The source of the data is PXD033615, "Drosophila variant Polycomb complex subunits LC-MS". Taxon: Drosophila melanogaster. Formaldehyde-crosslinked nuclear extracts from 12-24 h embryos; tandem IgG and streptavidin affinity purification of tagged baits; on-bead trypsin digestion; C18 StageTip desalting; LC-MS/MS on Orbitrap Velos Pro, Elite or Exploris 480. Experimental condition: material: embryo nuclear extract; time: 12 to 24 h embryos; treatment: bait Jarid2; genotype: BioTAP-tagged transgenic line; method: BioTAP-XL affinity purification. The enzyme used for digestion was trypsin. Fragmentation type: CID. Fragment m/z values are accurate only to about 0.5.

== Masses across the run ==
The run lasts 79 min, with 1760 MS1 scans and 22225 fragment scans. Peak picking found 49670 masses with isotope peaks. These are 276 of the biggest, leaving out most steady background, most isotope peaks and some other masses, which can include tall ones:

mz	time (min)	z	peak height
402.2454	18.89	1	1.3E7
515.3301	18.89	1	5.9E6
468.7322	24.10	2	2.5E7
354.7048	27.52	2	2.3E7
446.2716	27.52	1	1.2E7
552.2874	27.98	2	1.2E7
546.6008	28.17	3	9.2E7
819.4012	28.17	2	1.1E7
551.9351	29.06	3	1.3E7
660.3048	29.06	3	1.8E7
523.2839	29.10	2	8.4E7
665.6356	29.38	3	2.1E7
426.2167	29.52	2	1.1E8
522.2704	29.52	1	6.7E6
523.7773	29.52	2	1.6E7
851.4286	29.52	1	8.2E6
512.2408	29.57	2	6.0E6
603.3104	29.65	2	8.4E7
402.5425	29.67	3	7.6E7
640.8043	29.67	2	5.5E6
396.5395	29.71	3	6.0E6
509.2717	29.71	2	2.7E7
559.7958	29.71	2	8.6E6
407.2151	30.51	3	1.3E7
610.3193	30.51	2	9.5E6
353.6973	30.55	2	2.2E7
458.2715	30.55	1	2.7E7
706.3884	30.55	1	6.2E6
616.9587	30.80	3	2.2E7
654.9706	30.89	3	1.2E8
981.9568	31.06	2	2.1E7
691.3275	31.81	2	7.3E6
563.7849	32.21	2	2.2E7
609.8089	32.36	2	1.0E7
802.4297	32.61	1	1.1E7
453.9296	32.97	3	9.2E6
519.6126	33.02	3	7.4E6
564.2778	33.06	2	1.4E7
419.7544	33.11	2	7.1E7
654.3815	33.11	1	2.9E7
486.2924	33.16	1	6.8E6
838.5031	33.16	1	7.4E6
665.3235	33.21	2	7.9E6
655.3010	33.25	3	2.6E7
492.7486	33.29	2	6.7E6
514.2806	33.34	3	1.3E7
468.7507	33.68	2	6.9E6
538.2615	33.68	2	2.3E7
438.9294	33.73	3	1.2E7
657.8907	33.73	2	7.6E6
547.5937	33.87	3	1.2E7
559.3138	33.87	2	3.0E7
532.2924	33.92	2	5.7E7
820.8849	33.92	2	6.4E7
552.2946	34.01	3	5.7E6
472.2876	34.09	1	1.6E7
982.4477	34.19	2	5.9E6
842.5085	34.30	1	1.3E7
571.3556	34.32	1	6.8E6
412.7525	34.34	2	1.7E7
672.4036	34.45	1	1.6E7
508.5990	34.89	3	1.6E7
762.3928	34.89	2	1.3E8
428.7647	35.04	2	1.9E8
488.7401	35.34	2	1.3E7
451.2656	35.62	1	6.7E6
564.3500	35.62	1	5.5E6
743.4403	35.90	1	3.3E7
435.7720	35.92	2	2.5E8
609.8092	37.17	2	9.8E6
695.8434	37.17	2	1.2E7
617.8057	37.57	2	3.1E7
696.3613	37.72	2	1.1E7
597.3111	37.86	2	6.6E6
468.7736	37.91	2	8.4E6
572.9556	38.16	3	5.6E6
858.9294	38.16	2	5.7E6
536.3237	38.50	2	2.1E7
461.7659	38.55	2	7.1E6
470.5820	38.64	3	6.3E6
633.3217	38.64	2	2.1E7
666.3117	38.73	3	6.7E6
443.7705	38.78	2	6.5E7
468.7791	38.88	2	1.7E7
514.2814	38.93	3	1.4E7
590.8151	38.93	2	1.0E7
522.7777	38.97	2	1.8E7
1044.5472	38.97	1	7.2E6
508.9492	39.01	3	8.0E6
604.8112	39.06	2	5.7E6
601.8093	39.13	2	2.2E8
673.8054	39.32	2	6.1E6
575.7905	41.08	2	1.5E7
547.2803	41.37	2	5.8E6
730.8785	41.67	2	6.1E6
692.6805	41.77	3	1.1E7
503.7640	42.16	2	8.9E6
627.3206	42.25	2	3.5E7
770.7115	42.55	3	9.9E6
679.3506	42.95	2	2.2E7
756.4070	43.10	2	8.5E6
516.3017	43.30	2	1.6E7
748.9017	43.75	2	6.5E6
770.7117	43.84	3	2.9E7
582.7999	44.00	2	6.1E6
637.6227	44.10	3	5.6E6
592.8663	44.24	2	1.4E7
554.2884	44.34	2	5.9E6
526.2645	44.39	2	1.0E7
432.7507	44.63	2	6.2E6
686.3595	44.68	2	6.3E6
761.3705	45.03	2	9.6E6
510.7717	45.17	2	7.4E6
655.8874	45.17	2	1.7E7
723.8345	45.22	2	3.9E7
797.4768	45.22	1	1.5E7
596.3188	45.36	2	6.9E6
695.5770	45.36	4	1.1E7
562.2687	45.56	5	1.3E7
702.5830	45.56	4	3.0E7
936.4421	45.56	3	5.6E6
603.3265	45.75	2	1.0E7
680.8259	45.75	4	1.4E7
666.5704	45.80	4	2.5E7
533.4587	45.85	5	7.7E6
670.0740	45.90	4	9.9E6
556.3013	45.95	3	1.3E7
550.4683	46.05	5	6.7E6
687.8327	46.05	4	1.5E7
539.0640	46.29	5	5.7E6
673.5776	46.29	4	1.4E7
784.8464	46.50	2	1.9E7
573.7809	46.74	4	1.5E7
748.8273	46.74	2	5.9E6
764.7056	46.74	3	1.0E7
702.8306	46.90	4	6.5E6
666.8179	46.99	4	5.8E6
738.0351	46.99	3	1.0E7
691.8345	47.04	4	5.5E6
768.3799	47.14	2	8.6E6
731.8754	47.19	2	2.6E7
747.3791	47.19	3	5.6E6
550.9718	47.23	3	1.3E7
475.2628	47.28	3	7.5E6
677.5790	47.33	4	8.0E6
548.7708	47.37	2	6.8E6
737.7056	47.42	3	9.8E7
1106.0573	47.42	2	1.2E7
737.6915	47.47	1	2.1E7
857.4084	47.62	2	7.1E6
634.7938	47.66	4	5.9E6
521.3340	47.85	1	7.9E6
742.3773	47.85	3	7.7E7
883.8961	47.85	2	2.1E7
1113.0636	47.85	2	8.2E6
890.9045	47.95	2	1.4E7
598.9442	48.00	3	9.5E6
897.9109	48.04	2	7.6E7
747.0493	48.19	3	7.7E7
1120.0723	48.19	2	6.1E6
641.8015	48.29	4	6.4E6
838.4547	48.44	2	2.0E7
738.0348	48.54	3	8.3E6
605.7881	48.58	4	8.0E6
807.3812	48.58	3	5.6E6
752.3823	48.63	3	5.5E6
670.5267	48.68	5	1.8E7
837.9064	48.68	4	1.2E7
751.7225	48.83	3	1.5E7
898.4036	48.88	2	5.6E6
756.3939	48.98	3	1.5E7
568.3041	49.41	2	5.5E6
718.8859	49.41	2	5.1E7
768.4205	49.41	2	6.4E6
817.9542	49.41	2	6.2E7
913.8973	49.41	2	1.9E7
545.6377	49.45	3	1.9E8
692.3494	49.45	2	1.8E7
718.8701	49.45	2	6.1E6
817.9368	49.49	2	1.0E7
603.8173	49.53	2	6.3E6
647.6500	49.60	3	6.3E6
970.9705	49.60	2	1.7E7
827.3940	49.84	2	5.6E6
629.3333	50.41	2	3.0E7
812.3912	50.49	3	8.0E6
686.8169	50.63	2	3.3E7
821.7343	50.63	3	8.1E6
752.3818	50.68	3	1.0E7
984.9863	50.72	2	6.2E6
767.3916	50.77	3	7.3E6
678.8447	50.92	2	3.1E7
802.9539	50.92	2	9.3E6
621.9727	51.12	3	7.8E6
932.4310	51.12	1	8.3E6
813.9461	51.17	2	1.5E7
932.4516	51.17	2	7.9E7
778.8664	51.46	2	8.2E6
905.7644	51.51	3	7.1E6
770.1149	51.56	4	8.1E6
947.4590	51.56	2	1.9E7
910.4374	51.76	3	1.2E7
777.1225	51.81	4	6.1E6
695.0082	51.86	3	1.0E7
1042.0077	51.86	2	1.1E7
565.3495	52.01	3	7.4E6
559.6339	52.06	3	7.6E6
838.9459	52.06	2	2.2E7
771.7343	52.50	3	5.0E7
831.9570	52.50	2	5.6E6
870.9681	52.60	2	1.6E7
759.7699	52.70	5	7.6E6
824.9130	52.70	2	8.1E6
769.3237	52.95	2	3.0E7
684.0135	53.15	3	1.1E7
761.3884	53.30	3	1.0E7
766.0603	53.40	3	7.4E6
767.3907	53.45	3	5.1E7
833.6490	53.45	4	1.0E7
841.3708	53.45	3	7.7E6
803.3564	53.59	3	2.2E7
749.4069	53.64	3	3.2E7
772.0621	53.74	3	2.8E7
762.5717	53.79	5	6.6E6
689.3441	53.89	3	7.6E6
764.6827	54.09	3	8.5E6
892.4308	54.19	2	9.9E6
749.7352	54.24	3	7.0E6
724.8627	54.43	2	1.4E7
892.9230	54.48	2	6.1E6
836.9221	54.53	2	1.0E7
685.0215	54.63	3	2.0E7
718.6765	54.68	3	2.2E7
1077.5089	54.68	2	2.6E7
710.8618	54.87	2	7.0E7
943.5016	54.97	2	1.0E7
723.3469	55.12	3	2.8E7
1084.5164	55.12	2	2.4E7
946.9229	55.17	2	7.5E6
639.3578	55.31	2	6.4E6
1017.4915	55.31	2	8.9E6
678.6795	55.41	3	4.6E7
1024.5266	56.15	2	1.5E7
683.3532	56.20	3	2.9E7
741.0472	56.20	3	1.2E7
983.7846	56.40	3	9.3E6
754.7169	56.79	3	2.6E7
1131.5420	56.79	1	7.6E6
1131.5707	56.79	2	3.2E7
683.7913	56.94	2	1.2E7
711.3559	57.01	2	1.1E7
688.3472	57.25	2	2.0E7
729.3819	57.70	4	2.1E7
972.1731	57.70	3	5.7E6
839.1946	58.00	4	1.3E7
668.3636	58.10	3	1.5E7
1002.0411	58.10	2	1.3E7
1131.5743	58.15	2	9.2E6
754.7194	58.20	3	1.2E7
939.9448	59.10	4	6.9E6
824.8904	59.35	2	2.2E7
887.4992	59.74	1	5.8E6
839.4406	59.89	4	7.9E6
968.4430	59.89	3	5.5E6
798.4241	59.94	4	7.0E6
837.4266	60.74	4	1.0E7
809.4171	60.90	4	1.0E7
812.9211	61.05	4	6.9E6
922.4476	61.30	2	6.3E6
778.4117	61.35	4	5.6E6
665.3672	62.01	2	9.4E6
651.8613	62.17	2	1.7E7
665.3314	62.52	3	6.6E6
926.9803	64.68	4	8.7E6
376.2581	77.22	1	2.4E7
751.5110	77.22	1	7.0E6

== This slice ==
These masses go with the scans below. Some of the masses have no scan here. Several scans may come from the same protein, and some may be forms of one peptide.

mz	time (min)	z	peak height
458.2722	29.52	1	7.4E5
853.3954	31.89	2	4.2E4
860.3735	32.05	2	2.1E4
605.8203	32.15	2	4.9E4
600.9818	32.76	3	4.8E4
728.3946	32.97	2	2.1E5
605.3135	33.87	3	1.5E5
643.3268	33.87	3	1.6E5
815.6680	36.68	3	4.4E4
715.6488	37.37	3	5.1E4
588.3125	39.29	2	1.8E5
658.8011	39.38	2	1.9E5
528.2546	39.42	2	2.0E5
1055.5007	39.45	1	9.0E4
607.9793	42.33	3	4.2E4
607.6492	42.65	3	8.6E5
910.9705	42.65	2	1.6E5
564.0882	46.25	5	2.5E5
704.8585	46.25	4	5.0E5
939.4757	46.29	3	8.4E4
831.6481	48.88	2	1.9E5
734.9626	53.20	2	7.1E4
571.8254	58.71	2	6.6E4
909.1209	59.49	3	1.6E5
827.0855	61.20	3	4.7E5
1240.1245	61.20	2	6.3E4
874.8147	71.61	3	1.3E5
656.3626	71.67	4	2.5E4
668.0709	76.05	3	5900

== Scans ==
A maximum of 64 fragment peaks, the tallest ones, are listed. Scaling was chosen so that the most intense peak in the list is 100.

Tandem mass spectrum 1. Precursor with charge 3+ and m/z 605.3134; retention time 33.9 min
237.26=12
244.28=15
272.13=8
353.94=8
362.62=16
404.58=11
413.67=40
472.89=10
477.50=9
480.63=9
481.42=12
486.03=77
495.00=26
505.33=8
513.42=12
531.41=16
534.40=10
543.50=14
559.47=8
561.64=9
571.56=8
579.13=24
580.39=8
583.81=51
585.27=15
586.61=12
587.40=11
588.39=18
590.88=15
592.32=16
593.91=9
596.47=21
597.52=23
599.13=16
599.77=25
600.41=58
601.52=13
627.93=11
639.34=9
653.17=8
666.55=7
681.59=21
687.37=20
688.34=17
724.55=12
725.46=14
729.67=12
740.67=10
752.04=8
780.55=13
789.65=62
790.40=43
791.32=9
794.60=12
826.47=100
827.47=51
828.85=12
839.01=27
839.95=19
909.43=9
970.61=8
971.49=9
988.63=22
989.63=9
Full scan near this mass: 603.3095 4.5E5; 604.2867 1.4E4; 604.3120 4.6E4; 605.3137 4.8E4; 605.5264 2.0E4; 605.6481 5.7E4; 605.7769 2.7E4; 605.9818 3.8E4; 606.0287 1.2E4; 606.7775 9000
Assignment: HVFKPDYTPEPSQIR
Match confidence: good, 85%
Runners-up: -
Source protein: Vitellogenin-2 (Yp2, P02844)
Peaks accounted for:
- 600.41: y5
- 826.47: y7 +PE
- 413.67: y7²⁺
- 789.65: y13²⁺
- 839.01: y14²⁺ +V
- 237.26: b2 +HV
- 724.55: b6
- 988.63: b8 +YT
- 495.00: b8²⁺
- 543.50: b9²⁺ +P
- 970.61: b8-H2O
- 486.03: b8-H2O²⁺
- 601.52: y5 13C
- 827.47: y7 13C
- 989.63: b8 13C

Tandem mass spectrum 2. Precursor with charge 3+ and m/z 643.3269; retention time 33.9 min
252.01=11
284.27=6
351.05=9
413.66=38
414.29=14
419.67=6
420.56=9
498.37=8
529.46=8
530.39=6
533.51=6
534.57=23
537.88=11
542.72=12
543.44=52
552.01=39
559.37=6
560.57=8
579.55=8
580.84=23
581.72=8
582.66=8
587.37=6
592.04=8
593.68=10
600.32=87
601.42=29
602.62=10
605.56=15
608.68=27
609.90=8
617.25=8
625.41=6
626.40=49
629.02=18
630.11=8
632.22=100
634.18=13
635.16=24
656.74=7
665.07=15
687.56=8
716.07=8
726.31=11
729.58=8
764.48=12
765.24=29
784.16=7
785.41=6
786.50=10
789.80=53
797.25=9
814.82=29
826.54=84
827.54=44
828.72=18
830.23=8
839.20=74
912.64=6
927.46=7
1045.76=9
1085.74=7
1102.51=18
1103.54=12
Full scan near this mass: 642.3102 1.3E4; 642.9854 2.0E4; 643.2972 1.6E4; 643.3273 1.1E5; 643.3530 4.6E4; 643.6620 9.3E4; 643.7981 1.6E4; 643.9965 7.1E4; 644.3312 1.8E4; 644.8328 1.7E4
Against scan 1, this peptide measures about 114.04 Da heavier. The two peak together, so the shorter may have broken off the longer in the ion source. Shared peaks include scan 1's y5, y7, y7²⁺, y13²⁺ and y14²⁺. Moved by the same mass, divided by the ion's charge: scan 1's b2 to 351.05 (b3 here), b8 to 1102.51 (b9 here), b8²⁺ to 552.01 (b9²⁺ here).
Assignment: NHVFKPDYTPEPSQIR
Match confidence: firm, 99%
Runners-up: -
Source protein: Vitellogenin-2 (Yp2, P02844)
Peaks accounted for:
- 600.32: y5
- 729.58: y6 +E
- 826.54: y7 +P
- 413.66: y7²⁺
- 927.46: y8 +T
- 716.07: y12²⁺
- 789.80: y13²⁺ +F
- 839.20: y14²⁺ +V
- 605.56: y15³⁺ +H
- 252.01: b2 +NH
- 351.05: b3 +V
- 498.37: b4 +F
- 626.40: b5 +K
- 419.67: b7²⁺ +PD
- 1102.51: b9 +YT
- 552.01: b9²⁺
- 665.07: b11²⁺ +PE
- 601.42: y5 13C
- 827.54: y7 13C
- 1103.54: b9 13C

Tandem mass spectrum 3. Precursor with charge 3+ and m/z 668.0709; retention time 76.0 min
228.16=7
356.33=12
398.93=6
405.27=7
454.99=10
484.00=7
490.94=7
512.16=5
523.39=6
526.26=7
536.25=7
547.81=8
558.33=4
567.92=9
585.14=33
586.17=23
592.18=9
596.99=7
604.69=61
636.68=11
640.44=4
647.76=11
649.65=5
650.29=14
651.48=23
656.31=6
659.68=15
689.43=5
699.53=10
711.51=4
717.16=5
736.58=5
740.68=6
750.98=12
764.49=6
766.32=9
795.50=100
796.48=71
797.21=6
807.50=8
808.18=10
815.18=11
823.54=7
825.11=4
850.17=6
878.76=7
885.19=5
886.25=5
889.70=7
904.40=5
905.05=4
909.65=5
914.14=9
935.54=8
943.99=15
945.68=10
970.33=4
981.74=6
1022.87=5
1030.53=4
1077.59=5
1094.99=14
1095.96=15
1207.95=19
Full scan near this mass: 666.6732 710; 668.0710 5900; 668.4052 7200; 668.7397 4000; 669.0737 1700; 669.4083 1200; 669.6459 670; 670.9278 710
Assignment: ILEPTLSILNLPLPIEAR
Match confidence: good, 90%
Runners-up: -
Source protein: Uninflatable, isoform C (uif, E1JHA6)
Peaks accounted for:
- 585.14: y5
- 795.50: y7 +PL
- 454.99: y8²⁺ +L
- 1022.87: y9 +N
- 512.16: y9²⁺
- 356.33: b3 +ILE
- 490.94: b9²⁺
- 547.81: b10²⁺ +N
- 1207.95: b11 +L
- 604.69: b11²⁺
- 228.16: y2-H2O
- 659.68: y12-H2O²⁺
- 736.58: b7-H2O

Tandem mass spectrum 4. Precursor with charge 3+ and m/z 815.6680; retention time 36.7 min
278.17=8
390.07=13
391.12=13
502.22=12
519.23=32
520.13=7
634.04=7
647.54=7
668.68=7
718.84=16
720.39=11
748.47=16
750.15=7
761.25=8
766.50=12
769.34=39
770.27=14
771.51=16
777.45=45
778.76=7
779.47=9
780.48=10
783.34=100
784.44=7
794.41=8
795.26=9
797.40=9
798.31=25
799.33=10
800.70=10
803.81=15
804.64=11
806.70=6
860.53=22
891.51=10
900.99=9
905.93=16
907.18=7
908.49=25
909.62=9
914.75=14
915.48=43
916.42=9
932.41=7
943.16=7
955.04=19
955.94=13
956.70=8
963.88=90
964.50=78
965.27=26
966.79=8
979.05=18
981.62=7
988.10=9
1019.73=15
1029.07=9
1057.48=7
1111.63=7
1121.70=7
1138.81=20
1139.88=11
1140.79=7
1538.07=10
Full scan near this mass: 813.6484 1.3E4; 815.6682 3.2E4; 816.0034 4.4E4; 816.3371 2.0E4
Assignment: YNLQPYETTDYS[Phospho]NEEQSQR
Match confidence: good, 85%
Runners-up: -
Source protein: Vitellogenin-2 (Yp2, P02844)
Peaks accounted for:
- 390.07: y3 +SQR
- 1057.48: y8
- 668.68: y10²⁺ +DY
- 718.84: y11²⁺ +T
- 769.34: y12²⁺ +T
- 963.88: y15²⁺ +PYE
- 278.17: b2 +YN
- 519.23: b4 +LQ
- 779.47: b6 +PY
- 908.49: b7 +E
- 778.76: b12²⁺
- 964.50: b15²⁺ +NEE
- 720.39: y12-H3PO4²⁺
- 979.05: y16-H3PO4²⁺
- 502.22: b4-NH3
- 761.25: b6-H2O
- 915.48: y14²⁺ or b15-H3PO4²⁺
- 783.34: precursor-H3PO4³⁺
- 520.13: b4 13C
- 909.62: b7 13C

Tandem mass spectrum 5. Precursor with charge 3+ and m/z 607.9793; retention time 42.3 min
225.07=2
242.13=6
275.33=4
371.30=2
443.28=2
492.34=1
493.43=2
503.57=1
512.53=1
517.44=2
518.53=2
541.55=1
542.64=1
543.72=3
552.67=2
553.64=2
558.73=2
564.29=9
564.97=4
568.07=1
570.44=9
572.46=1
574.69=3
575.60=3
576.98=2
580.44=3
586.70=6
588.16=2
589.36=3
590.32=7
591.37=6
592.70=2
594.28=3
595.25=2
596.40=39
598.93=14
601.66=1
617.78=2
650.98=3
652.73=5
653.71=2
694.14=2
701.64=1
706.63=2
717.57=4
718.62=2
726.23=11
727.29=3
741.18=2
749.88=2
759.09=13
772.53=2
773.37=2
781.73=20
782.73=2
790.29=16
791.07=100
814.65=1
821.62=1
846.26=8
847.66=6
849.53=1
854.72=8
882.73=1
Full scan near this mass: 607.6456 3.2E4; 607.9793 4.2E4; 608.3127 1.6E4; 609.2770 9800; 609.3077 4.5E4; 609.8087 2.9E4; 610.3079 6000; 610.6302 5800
Assignment: not identified

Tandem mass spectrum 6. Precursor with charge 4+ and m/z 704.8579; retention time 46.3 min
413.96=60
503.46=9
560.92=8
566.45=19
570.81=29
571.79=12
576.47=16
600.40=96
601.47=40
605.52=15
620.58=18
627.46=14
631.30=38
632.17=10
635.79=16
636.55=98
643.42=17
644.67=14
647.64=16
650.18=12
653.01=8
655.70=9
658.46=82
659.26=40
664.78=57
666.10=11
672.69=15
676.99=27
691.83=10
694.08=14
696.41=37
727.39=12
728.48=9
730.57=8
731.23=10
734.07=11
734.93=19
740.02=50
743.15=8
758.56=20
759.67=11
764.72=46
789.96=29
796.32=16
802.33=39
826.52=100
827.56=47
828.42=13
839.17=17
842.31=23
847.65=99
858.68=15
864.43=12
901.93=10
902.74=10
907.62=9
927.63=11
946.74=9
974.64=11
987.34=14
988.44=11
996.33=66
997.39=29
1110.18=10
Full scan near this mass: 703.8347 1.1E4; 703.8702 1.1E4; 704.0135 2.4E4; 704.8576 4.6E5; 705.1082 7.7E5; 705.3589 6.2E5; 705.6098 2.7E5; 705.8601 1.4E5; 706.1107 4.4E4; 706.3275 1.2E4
Relative to scan 2, this peptide measures about 888.44 Da heavier. Shared peaks include that scan's y5, y7, y8 and y14²⁺. Moved by the same mass, divided by the ion's charge: that scan's b9²⁺ to 996.33 (b16²⁺ here).
Assignment: LYHLSQFNHVFKPDYTPEPSQIR
Match confidence: firm, 99%
Runners-up: -
Source protein: Vitellogenin-2 (Yp2, P02844)
Peaks accounted for:
- 503.46: y4
- 600.40: y5 +P
- 826.52: y7 +PE
- 927.63: y8 +T
- 839.17: y14²⁺
- 907.62: y15²⁺ +H
- 847.65: y21³⁺
- 620.58: b10²⁺
- 694.08: b11²⁺ +F
- 996.33: b16²⁺
- 740.02: b18³⁺ +PE
- 413.96: y7²⁺ or b3
- 601.47: y5 13C
- 827.56: y7 13C

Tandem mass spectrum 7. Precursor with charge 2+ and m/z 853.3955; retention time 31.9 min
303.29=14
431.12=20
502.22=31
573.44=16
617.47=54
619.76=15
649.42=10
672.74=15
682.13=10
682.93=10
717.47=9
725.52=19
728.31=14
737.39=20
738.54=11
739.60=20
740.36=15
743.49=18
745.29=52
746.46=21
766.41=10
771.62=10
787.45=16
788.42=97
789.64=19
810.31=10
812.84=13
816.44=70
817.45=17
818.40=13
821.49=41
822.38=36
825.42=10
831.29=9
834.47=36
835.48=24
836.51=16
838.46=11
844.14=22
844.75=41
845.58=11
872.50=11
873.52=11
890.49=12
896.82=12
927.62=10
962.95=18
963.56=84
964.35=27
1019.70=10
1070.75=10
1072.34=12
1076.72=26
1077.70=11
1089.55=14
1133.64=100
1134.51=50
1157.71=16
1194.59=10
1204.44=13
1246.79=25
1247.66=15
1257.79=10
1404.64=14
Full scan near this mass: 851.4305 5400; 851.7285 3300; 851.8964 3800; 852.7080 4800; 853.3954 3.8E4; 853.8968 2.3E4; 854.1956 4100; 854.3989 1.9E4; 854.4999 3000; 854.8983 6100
Assignment: SQDELGLM[Oxidation]AQDAQQR
Match confidence: firm, 99%
Runners-up: -
Source protein: Longitudinals lacking protein, isoform G (lola, P42283)
Peaks accounted for:
- 431.12: y3 +QQR
- 502.22: y4 +A
- 617.47: y5 +D
- 745.29: y6 +Q
- 816.44: y7 +A
- 963.56: y8 +M[Oxidation]
- 1076.72: y9 +L
- 1133.64: y10 +G
- 1246.79: y11 +L
- 810.31: y14²⁺ +QDE
- 573.44: b5
- 743.49: b7 +GL
- 890.49: b8 +M[Oxidation]
- 1089.55: b10 +AQ
- 1204.44: b11 +D
- 725.52: b7-H2O
- 872.50: b8-H2O
- 873.52: b8-NH3
- 303.29: y2 or a3
- 844.75: precursor-H2O²⁺
- 746.46: y6 13C
- 817.45: y7 13C
- 1077.70: y9 13C
- 1134.51: y10 13C
- 1247.66: y11 13C

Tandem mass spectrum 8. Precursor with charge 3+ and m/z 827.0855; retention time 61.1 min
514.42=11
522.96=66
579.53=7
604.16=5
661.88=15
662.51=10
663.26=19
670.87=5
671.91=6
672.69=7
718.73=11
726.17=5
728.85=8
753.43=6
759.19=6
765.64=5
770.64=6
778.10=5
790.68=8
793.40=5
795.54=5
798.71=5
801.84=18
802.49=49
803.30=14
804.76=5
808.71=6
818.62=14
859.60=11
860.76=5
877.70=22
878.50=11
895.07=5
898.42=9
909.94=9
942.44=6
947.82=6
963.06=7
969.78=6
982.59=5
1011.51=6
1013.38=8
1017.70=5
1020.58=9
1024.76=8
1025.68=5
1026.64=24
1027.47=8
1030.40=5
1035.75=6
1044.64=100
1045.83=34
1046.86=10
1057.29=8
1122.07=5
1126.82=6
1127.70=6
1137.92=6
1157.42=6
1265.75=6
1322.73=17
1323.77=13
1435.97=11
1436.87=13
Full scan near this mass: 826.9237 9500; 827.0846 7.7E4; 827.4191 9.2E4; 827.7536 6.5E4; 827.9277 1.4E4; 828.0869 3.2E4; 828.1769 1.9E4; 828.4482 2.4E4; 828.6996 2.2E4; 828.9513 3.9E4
Assignment: FGDDEVTIFIQGLPETNTQVQK
Match confidence: good, 90%
Runners-up: -
Source protein: Vitellogenin-2 (Yp2, P02844)
Peaks accounted for:
- 818.62: y7
- 1044.64: y9 +PE
- 522.96: y9²⁺
- 579.53: y10²⁺ +L
- 671.91: y12²⁺ +QG
- 877.70: b8
- 1024.76: b9 +F
- 1265.75: b11 +IQ
- 1322.73: b12 +G
- 661.88: b12²⁺
- 1435.97: b13 +L
- 718.73: b13²⁺
- 1026.64: y9-H2O
- 859.60: b8-H2O
- 663.26: b6 or y12-H2O²⁺
- 860.76: b8-H2O 13C
- 878.50: b8 13C
- 1025.68: b9 13C
- 1027.47: y9-H2O 13C
- 1045.83: y9 13C
- 1323.77: b12 13C

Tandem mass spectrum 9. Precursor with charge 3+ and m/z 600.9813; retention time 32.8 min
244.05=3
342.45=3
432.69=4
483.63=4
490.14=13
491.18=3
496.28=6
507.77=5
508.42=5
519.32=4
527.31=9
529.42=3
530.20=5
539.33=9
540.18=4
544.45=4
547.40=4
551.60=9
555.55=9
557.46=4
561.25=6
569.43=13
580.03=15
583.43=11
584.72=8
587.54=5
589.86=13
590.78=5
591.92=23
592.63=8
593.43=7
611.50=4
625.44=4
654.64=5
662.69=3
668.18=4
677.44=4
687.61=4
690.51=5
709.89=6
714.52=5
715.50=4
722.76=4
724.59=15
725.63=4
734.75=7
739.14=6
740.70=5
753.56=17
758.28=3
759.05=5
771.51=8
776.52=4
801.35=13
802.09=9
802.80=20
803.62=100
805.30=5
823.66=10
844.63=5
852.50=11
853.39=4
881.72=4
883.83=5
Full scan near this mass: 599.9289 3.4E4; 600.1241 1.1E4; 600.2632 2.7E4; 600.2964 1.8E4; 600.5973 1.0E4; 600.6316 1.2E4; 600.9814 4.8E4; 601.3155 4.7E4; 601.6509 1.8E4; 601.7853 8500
Assignment: PVVTRPEAQVIDM[Oxidation]SSR
Match confidence: good, 85%
Runners-up: -
Source protein: Cytokine-like nuclear factor N-PAC (Ndf, Q8T079)
Peaks accounted for:
- 496.28: y4
- 753.56: y13²⁺
- 802.80: y14²⁺ +V
- 852.50: y15²⁺ +V
- 490.14: b9²⁺
- 539.33: b10²⁺ +V

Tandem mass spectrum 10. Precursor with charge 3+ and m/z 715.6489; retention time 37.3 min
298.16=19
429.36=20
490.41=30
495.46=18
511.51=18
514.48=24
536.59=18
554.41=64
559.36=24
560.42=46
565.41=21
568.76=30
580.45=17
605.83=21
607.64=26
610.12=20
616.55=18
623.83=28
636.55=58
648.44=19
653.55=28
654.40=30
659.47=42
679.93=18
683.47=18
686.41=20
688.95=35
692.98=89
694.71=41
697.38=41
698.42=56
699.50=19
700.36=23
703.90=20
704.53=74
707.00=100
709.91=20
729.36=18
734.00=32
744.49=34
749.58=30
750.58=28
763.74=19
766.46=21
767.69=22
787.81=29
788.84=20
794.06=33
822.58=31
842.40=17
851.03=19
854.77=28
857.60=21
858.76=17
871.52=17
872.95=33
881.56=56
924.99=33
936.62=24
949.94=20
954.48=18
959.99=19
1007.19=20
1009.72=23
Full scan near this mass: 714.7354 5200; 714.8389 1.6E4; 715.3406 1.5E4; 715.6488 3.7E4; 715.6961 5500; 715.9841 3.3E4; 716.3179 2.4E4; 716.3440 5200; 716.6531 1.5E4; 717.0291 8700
Assignment: TSQN[Deamidated]SELNNM[Oxidation]QDLVEDYK
Match confidence: tentative, 45%
Runners-up: TSQ[Deamidated]NSELNNM[Oxidation]QDLVEDYK, speculative, 20%; TSQNSELNN[Deamidated]M[Oxidation]QDLVEDYK, speculative, 10%; TSQNSELN[Deamidated]NM[Oxidation]QDLVEDYK, speculative, 5%
The peaks do not settle the modification site.
Peaks accounted for under the best match:
- 554.41: y4
- 766.46: y6 +LV
- 881.56: y7 +D
- 692.98: y11²⁺
- 749.58: y12²⁺ +L
- 857.60: y14²⁺ +SE
- 648.44: b6
- 495.46: b9²⁺ +LNN
- 568.76: b10²⁺ +M[Oxidation]
- 709.91: precursor-H2O³⁺

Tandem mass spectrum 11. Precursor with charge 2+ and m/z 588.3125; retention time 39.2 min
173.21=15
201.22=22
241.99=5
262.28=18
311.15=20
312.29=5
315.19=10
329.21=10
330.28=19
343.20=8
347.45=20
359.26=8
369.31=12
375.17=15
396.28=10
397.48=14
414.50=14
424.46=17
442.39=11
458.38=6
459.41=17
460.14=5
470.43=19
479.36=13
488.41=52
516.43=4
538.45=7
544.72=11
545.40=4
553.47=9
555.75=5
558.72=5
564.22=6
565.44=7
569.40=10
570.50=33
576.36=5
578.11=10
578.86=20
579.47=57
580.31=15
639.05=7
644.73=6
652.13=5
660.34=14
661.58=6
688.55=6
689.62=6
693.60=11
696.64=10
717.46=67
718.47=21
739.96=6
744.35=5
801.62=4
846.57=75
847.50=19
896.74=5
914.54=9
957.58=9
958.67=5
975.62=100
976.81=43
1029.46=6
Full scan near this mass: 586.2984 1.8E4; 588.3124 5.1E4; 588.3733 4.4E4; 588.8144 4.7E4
Assignment: SLEEGATLLDK
Match confidence: firm, 99%
Runners-up: -
Source protein: Vitellogenin-2 (Yp2, P02844)
Peaks accounted for:
- 262.28: y2 +DK
- 375.17: y3 +L
- 488.41: y4 +L
- 717.46: y7 +GAT
- 359.26: y7²⁺
- 846.57: y8 +E
- 975.62: y9 +E
- 201.22: b2 +SL
- 330.28: b3 +E
- 459.41: b4 +E
- 516.43: b5 +G
- 688.55: b7 +AT
- 801.62: b8 +L
- 914.54: b9 +L
- 470.43: y4-H2O
- 957.58: y9-H2O
- 569.40: b6-H2O
- 173.21: a2
- 579.47: precursor-H2O²⁺
- 718.47: y7 13C
- 847.50: y8 13C
- 976.81: y9 13C

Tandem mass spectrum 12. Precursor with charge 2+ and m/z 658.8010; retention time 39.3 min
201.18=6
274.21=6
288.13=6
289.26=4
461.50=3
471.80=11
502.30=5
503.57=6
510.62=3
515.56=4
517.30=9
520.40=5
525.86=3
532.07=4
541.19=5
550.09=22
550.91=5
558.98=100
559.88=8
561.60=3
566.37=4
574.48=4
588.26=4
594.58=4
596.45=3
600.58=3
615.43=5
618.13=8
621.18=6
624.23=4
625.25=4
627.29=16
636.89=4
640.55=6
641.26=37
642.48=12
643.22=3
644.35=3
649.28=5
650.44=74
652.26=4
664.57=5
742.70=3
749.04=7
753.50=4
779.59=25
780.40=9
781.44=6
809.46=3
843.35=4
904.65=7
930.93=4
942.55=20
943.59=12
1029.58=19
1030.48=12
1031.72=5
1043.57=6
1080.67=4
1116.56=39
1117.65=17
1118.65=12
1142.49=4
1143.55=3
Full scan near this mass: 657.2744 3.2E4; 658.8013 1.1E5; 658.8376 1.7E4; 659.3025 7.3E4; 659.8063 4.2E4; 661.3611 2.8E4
Assignment: SLSSYDM[Oxidation]GWVR
Match confidence: firm, 99%
Runners-up: -
Peaks accounted for:
- 274.21: y2 +VR
- 517.30: y4 +GW
- 779.59: y6 +DM[Oxidation]
- 942.55: y7 +Y
- 471.80: y7²⁺
- 1029.58: y8 +S
- 1116.56: y9 +S
- 558.98: y9²⁺
- 615.43: y10²⁺ +L
- 201.18: b2 +SL
- 288.13: b3 +S
- 1043.57: b9
- 1142.49: b10 +V
- 550.09: y9-H2O²⁺
- 520.40: b5-H2O
- 780.40: y6 13C
- 943.59: y7 13C
- 1030.48: y8 13C
- 1117.65: y9 13C
- 1143.55: b10 13C

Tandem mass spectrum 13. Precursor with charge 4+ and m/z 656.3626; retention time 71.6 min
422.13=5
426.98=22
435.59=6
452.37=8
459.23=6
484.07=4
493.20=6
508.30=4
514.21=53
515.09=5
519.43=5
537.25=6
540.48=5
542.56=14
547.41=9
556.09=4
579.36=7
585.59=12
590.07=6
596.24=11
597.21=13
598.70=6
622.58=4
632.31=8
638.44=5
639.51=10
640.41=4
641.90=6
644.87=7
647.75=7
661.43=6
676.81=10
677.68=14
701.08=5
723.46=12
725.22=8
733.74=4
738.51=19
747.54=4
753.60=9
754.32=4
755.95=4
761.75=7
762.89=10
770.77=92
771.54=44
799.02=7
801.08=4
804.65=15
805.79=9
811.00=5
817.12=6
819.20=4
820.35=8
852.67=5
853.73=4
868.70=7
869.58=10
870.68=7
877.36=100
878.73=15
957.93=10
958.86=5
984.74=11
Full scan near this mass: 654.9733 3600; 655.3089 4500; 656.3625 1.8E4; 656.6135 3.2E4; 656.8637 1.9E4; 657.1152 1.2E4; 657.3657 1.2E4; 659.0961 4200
Assignment: LVELTNTVNVPQEIIHLIGSGPAAH
Match confidence: fair, 70%
Runners-up: -
Source protein: Vitellogenin-2 (Yp2, P02844), if the peptide is right
Peaks accounted for:
- 452.37: y5
- 596.24: y7 +GS
- 770.77: y15²⁺
- 514.21: y15³⁺
- 820.35: y16²⁺ +V
- 547.41: y16³⁺
- 877.36: y17²⁺ +N
- 984.74: b9
- 542.56: b10²⁺ +V
- 957.93: b17²⁺
- 753.60: b7-H2O

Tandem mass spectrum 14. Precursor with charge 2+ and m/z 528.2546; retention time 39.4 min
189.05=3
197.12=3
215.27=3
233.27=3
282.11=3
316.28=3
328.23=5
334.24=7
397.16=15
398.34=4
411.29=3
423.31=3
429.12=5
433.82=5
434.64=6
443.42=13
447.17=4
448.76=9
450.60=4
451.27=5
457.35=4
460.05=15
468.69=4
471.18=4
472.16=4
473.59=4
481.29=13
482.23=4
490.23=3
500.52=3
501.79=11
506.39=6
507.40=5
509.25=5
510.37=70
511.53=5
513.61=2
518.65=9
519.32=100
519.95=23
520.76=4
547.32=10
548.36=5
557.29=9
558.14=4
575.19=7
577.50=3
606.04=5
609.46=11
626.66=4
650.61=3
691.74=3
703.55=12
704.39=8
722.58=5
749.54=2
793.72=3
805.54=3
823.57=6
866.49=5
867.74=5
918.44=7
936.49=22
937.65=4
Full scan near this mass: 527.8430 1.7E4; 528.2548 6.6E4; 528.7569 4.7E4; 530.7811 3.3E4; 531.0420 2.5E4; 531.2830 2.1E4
Assignment: GSGSGTQFTLT
Match confidence: firm, 99%
Runners-up: -
Peaks accounted for:
- 233.27: y2 +LT
- 334.24: y3 +T
- 481.29: y4 +F
- 609.46: y5 +Q
- 447.17: b6
- 575.19: b7 +Q
- 823.57: b9 +FT
- 936.49: b10 +L
- 215.27: y2-H2O
- 316.28: y3-H2O
- 328.23: b5-H2O
- 429.12: b6-H2O
- 557.29: b7-H2O
- 918.44: b10-H2O
- 547.32: a7
- 519.32: precursor-H2O²⁺
- 482.23: y4 13C
- 937.65: b10 13C

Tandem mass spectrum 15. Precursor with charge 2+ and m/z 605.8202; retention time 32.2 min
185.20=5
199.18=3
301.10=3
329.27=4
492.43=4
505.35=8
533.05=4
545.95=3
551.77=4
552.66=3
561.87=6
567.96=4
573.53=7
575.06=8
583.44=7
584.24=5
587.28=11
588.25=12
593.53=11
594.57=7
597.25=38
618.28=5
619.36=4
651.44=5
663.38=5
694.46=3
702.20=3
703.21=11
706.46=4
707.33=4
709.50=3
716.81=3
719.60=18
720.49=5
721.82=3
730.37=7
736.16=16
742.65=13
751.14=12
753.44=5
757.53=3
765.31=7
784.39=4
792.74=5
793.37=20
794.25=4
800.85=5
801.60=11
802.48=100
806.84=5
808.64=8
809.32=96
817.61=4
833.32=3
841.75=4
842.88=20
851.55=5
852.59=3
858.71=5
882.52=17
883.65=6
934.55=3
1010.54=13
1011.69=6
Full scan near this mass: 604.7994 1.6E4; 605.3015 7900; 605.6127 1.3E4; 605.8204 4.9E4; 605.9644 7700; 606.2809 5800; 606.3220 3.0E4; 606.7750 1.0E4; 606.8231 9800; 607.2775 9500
Assignment: LSGAYTLEQTK
Match confidence: firm, 98%
Runners-up: -
Source protein: Longitudinals lacking protein, isoform G (lola, P42283)
Peaks accounted for:
- 505.35: y4
- 719.60: y6 +TL
- 882.52: y7 +Y
- 1010.54: y9 +GA
- 329.27: b4
- 492.43: b5 +Y
- 593.53: b6 +T
- 706.46: b7 +L
- 597.25: precursor-H2O²⁺
- 720.49: y6 13C
- 883.65: y7 13C
- 1011.69: y9 13C

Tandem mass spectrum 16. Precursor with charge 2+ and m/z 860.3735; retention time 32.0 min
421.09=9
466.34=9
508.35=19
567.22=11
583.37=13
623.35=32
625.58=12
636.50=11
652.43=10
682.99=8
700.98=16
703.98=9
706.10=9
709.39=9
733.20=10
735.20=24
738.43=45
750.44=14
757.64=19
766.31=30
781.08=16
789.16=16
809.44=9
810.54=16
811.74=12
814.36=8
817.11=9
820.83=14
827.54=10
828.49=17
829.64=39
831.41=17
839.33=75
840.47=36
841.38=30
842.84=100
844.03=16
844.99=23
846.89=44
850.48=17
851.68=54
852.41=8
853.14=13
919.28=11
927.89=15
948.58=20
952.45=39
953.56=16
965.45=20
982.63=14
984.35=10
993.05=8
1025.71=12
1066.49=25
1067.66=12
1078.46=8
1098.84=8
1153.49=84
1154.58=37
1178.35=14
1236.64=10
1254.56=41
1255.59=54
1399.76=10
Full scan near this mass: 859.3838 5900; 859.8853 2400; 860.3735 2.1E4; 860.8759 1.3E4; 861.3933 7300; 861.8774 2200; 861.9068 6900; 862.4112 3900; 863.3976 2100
Assignment: STNYTSNLTDDDM[Oxidation]VK
Match confidence: firm, 99%
Runners-up: -
Source protein: Lin-52, isoform A (lin-52, Q9W482)
Peaks accounted for:
- 508.35: y4
- 623.35: y5 +D
- 738.43: y6 +D
- 839.33: y7 +T
- 952.45: y8 +L
- 1066.49: y9 +N
- 1153.49: y10 +S
- 1254.56: y11 +T
- 709.39: y12²⁺ +Y
- 766.31: y13²⁺ +N
- 817.11: y14²⁺ +T
- 466.34: b4
- 567.22: b5 +T
- 965.45: b9-NH3
- 851.68: precursor-H2O²⁺
- 840.47: y7 13C
- 953.56: y8 13C
- 1067.66: y9 13C
- 1154.58: y10 13C

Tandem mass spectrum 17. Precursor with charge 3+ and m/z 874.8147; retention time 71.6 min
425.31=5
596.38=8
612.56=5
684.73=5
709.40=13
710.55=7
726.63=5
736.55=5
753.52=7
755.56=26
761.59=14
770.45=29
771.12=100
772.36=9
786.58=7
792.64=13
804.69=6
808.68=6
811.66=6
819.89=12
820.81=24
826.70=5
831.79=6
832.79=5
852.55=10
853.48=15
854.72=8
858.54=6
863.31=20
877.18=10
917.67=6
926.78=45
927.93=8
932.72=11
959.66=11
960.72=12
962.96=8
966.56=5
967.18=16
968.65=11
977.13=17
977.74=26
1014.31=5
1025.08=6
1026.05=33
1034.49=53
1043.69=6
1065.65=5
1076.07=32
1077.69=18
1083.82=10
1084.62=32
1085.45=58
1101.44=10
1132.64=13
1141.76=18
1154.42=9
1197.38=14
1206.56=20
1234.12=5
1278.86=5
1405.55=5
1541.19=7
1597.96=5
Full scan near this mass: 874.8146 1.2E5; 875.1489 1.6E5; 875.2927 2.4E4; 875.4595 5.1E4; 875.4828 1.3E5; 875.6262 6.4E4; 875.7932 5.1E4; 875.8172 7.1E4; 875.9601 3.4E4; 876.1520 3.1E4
Assignment: LVELTNTVNVPQEIIHLIGSGPAAH
Match confidence: good, 90%
Runners-up: -
Source protein: Vitellogenin-2 (Yp2, P02844)
Peaks accounted for:
- 596.38: y7
- 709.40: y8 +I
- 959.66: y10 +HL
- 770.45: y15²⁺
- 819.89: y16²⁺ +V
- 877.18: y17²⁺ +N
- 926.78: y18²⁺ +V
- 977.13: y19²⁺ +T
- 1034.49: y20²⁺ +N
- 1084.62: y21²⁺ +T
- 1014.31: b18²⁺
- 1234.12: b24²⁺
- 917.67: y18-H2O²⁺
- 1025.08: y20-H2O²⁺
- 753.52: b7-H2O
- 852.55: b8-H2O
- 853.48: b8-NH3
- 966.56: b9-H2O
- 1065.65: b10-H2O
- 1154.42: b22-H2O²⁺

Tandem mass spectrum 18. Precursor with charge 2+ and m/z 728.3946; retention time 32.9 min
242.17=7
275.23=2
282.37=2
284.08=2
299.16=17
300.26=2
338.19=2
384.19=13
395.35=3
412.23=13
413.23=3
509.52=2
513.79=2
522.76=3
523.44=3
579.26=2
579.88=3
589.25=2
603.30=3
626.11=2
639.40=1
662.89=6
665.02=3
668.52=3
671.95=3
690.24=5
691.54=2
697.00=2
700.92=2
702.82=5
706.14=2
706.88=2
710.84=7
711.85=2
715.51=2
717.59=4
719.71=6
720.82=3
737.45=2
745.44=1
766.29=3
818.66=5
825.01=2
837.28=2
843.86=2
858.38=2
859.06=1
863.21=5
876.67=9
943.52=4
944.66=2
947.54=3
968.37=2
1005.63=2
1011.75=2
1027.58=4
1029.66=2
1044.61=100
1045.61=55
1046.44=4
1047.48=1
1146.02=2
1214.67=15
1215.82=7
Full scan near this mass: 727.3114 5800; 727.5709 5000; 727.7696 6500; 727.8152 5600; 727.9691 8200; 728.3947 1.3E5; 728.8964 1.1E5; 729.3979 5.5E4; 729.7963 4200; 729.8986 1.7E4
Relative to scan 8, the neutral mass is about 1023.46 Da lighter. The peaks in common include that scan's y7, y9, y9²⁺ and y12²⁺. Shifted by that mass: scan 8's b11 to 242.17 (b2 here), b12 to 299.16 (b3 here), b13 to 412.23 (b4 here).
Assignment: IQGLPETNTQVQK
Match confidence: firm, 99%
Runners-up: -
Source protein: Vitellogenin-2 (Yp2, P02844)
Peaks accounted for:
- 275.23: y2 +QK
- 603.30: y5 +TQV
- 717.59: y6 +N
- 818.66: y7 +T
- 947.54: y8 +E
- 1044.61: y9 +P
- 522.76: y9²⁺
- 1214.67: y11 +GL
- 671.95: y12²⁺ +Q
- 242.17: b2 +IQ
- 299.16: b3 +G
- 412.23: b4 +L
- 1027.58: y9-NH3
- 395.35: b4-NH3
- 384.19: a4
- 413.23: b4 13C
- 1045.61: y9 13C
- 1215.82: y11 13C

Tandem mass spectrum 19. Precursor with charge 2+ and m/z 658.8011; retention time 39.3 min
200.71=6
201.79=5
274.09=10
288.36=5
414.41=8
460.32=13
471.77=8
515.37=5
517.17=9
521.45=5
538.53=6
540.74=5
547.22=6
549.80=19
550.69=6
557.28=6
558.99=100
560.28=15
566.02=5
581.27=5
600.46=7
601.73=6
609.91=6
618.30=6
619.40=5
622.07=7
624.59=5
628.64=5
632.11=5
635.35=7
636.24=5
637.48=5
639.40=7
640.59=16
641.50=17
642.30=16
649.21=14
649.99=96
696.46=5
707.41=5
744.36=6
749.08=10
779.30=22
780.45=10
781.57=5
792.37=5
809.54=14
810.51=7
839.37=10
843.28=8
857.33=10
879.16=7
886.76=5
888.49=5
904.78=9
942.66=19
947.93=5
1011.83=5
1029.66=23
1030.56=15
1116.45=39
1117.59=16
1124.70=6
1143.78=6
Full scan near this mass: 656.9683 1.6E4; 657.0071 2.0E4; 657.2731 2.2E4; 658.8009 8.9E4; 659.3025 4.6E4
The same precursor as scan 12 and at about the same time. The peaks in common include scan 12's y2, y4, y6, y7, y7²⁺, y8, y9 and y9²⁺.
Assignment: SLSSYDM[Oxidation]GWVR
Match confidence: firm, 99%
Runners-up: -
Peaks accounted for:
- 274.09: y2 +VR
- 460.32: y3 +W
- 517.17: y4 +G
- 779.30: y6 +DM[Oxidation]
- 942.66: y7 +Y
- 471.77: y7²⁺
- 1029.66: y8 +S
- 515.37: y8²⁺
- 1116.45: y9 +S
- 558.99: y9²⁺
- 857.33: b8
- 549.80: y9-H2O²⁺
- 635.35: b6-H2O
- 839.37: b8-H2O
- 649.99: precursor-H2O²⁺
- 780.45: y6 13C
- 1030.56: y8 13C
- 1117.59: y9 13C

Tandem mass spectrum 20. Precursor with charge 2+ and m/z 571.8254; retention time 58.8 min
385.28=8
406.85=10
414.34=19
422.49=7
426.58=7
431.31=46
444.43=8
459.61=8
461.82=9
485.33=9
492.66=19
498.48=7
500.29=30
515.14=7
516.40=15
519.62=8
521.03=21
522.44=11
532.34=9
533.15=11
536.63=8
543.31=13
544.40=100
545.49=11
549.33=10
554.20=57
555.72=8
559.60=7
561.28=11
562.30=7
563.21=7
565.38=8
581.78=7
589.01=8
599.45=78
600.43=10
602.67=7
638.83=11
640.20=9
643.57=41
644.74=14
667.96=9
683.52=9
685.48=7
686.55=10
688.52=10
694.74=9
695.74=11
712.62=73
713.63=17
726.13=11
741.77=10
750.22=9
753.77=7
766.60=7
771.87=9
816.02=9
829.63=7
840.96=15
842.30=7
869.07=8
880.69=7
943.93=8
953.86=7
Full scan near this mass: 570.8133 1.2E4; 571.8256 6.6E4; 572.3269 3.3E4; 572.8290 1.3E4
Assignment: TGDLIVIQLGN
Match confidence: firm, 98%
Runners-up: -
Source protein: Vitellogenin-2 (Yp2, P02844)
Peaks accounted for:
- 431.31: y4
- 544.40: y5 +I
- 643.57: y6 +V
- 500.29: b5
- 599.45: b6 +V
- 712.62: b7 +I
- 414.34: y4-NH3
- 545.49: y5 13C
- 600.43: b6 13C
- 644.74: y6 13C
- 713.63: b7 13C

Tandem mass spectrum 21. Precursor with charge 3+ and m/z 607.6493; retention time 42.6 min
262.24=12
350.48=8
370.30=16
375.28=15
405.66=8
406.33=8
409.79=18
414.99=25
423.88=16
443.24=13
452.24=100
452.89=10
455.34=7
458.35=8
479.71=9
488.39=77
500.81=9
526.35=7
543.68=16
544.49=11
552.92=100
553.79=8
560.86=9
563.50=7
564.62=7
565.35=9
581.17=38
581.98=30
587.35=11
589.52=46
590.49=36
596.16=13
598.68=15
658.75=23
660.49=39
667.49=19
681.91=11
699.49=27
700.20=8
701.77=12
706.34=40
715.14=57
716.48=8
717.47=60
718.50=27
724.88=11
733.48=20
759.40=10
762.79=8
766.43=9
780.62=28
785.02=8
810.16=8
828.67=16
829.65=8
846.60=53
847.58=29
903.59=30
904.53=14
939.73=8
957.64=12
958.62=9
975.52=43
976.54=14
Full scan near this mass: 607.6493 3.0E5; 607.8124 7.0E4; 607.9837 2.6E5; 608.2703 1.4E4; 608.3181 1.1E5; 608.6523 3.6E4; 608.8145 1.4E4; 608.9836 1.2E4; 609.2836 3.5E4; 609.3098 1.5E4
Relative to scan 11, the neutral mass is about 645.32 Da heavier. The peaks in common include scan 11's y2, y3 and y7.
Assignment: KLQEM[Oxidation]SLEEGATLLDK
Match confidence: firm, 99%
Runners-up: -
Source protein: Vitellogenin-2 (Yp2, P02844)
Peaks accounted for:
- 262.24: y2 +DK
- 375.28: y3 +L
- 589.52: y5 +TL
- 660.49: y6 +A
- 717.47: y7 +G
- 370.30: b3 +KLQ
- 733.48: b6 +EM[Oxidation]S
- 552.92: b9²⁺ +LEE
- 581.17: b10²⁺ +G
- 667.49: b12²⁺ +AT
- 780.62: b14²⁺ +LL
- 699.49: y7-H2O
- 715.14: b13-H2O²⁺
- 423.88: y8²⁺ or b7²⁺
- 846.60: y8 or b7
- 975.52: b8 or y9
- 718.50: y7 13C

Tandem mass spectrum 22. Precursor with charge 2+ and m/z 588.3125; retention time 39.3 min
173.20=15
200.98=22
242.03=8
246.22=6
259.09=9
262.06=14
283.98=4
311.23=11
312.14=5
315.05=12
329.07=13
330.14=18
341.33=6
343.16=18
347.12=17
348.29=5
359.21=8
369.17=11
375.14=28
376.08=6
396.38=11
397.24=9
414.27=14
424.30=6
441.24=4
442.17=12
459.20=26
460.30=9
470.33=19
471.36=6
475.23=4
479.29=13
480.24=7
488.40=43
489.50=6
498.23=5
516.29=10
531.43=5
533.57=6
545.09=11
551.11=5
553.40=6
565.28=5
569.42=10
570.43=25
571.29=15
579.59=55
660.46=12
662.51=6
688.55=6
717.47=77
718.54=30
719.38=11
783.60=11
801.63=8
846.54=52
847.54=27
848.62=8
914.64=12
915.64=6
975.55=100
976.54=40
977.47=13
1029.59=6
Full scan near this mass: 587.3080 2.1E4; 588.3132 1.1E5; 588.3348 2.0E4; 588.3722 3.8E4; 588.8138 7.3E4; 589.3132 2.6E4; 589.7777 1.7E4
The same precursor as scan 11 and at about the same time. Recurring here: scan 11's b9, y2, y3, y4, y7, y7²⁺, y8 and y9.
Assignment: SLEEGATLLDK
Match confidence: firm, 99%
Runners-up: -
Source protein: Vitellogenin-2 (Yp2, P02844)
Peaks accounted for:
- 262.06: y2 +DK
- 375.14: y3 +L
- 488.40: y4 +L
- 660.46: y6 +AT
- 717.47: y7 +G
- 359.21: y7²⁺
- 846.54: y8 +E
- 975.55: y9 +E
- 545.09: y10²⁺ +L
- 200.98: b2 +SL
- 330.14: b3 +E
- 459.20: b4 +E
- 516.29: b5 +G
- 688.55: b7 +AT
- 914.64: b9 +LL
- 1029.59: b10 +D
- 470.33: y4-H2O
- 441.24: b4-H2O
- 498.23: b5-H2O
- 569.42: b6-H2O
- 173.20: a2
- 579.59: precursor-H2O²⁺
- 376.08: y3 13C
- 460.30: b4 13C
- 489.50: y4 13C
- 718.54: y7 13C
- 847.54: y8 13C
- 915.64: b9 13C
- 976.54: y9 13C

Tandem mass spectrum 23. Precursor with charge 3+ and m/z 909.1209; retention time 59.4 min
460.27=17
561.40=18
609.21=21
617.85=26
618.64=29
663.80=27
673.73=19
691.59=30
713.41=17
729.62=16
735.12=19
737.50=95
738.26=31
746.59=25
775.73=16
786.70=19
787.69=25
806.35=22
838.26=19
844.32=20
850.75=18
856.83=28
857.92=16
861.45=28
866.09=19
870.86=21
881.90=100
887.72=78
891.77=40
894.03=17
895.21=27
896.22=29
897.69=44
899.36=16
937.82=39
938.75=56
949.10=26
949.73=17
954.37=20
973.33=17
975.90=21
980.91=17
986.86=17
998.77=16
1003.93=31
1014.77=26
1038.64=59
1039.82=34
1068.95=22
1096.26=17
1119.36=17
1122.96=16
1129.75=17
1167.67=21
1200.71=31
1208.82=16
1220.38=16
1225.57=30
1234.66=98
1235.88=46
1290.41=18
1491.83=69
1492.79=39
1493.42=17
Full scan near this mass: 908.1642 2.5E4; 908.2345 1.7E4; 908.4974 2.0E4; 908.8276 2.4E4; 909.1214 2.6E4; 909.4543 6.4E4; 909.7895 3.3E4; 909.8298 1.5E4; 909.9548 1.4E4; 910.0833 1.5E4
Assignment: LVLNM[Oxidation]AENLDQSM[Oxidation]PVTSITNEVFK
Match confidence: good, 90%
Runners-up: -
Source protein: Cytokine-like nuclear factor N-PAC (Ndf, Q8T079)
Peaks accounted for:
- 737.50: y6
- 850.75: y7 +I
- 937.82: y8 +S
- 1038.64: y9 +T
- 1234.66: y11 +PV
- 691.59: y12²⁺ +M[Oxidation]
- 735.12: y13²⁺ +S
- 856.83: y15²⁺ +DQ
- 1200.71: y21²⁺
- 787.69: b7
- 1014.77: b9 +NL
- 1129.75: b10 +D
- 1491.83: b13 +QSM[Oxidation]
- 746.59: b13²⁺
- 895.21: b16²⁺ +PVT
- 938.75: b17²⁺ +S
- 1290.41: b23²⁺
- 1039.82: y9 13C
- 1492.79: b13 13C

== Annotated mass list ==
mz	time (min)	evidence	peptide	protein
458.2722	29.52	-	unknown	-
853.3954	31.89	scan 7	SQDELGLM[Oxidation]AQDAQQR	lola
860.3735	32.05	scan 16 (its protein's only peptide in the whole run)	STNYTSNLTDDDM[Oxidation]VK	lin-52 (rests on one peptide)
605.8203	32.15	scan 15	LSGAYTLEQTK	lola
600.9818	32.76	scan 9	PVVTRPEAQVIDM[Oxidation]SSR	Ndf
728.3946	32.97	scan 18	IQGLPETNTQVQK	Yp2
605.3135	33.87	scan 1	HVFKPDYTPEPSQIR	Yp2
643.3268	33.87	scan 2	NHVFKPDYTPEPSQIR	Yp2
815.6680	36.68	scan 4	YNLQPYETTDYS[Phospho]NEEQSQR	Yp2
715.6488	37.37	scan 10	TSQN[Deamidated]SELNNM[Oxidation]QDLVEDYK (site uncertain)	-
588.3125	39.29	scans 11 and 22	SLEEGATLLDK	Yp2
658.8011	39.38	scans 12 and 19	SLSSYDM[Oxidation]GWVR	-
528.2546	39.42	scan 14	GSGSGTQFTLT	-
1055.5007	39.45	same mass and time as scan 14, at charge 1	GSGSGTQFTLT	-
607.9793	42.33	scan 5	unknown	-
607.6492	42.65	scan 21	KLQEM[Oxidation]SLEEGATLLDK	Yp2
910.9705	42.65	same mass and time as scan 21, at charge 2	KLQEM[Oxidation]SLEEGATLLDK	Yp2
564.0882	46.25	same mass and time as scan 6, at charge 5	LYHLSQFNHVFKPDYTPEPSQIR	Yp2
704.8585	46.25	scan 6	LYHLSQFNHVFKPDYTPEPSQIR	Yp2
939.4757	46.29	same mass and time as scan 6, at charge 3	LYHLSQFNHVFKPDYTPEPSQIR	Yp2
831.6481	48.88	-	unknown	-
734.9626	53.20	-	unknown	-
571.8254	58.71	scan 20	TGDLIVIQLGN	Yp2
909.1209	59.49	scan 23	LVLNM[Oxidation]AENLDQSM[Oxidation]PVTSITNEVFK	Ndf
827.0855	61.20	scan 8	FGDDEVTIFIQGLPETNTQVQK	Yp2
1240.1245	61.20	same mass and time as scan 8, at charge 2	FGDDEVTIFIQGLPETNTQVQK	Yp2
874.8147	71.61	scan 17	LVELTNTVNVPQEIIHLIGSGPAAH	Yp2
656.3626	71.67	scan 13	LVELTNTVNVPQEIIHLIGSGPAAH (uncertain)	Yp2, if the peptide is right
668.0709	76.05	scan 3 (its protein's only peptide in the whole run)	ILEPTLSILNLPLPIEAR	uif (rests on one peptide)

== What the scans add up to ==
- Scans 1, 2, 4, 6, 8, 11, 17, 18, 20, 21 and 22: 10 peptides of Vitellogenin-2 (Yp2, P02844). These scans cover residues 62-100, 128-149, 162-180, 202-212 and 236-260 of its 442 residues. Scan 13 may belong here too.
- Scans 7 and 15: 2 peptides of Longitudinals lacking protein, isoform G (lola, P42283). These scans cover residues 139-149 and 437-451 of its 891 residues.
- Scans 9 and 23: 2 peptides of Cytokine-like nuclear factor N-PAC (Ndf, Q8T079). These scans cover residues 287-302 and 558-581 of its 602 residues.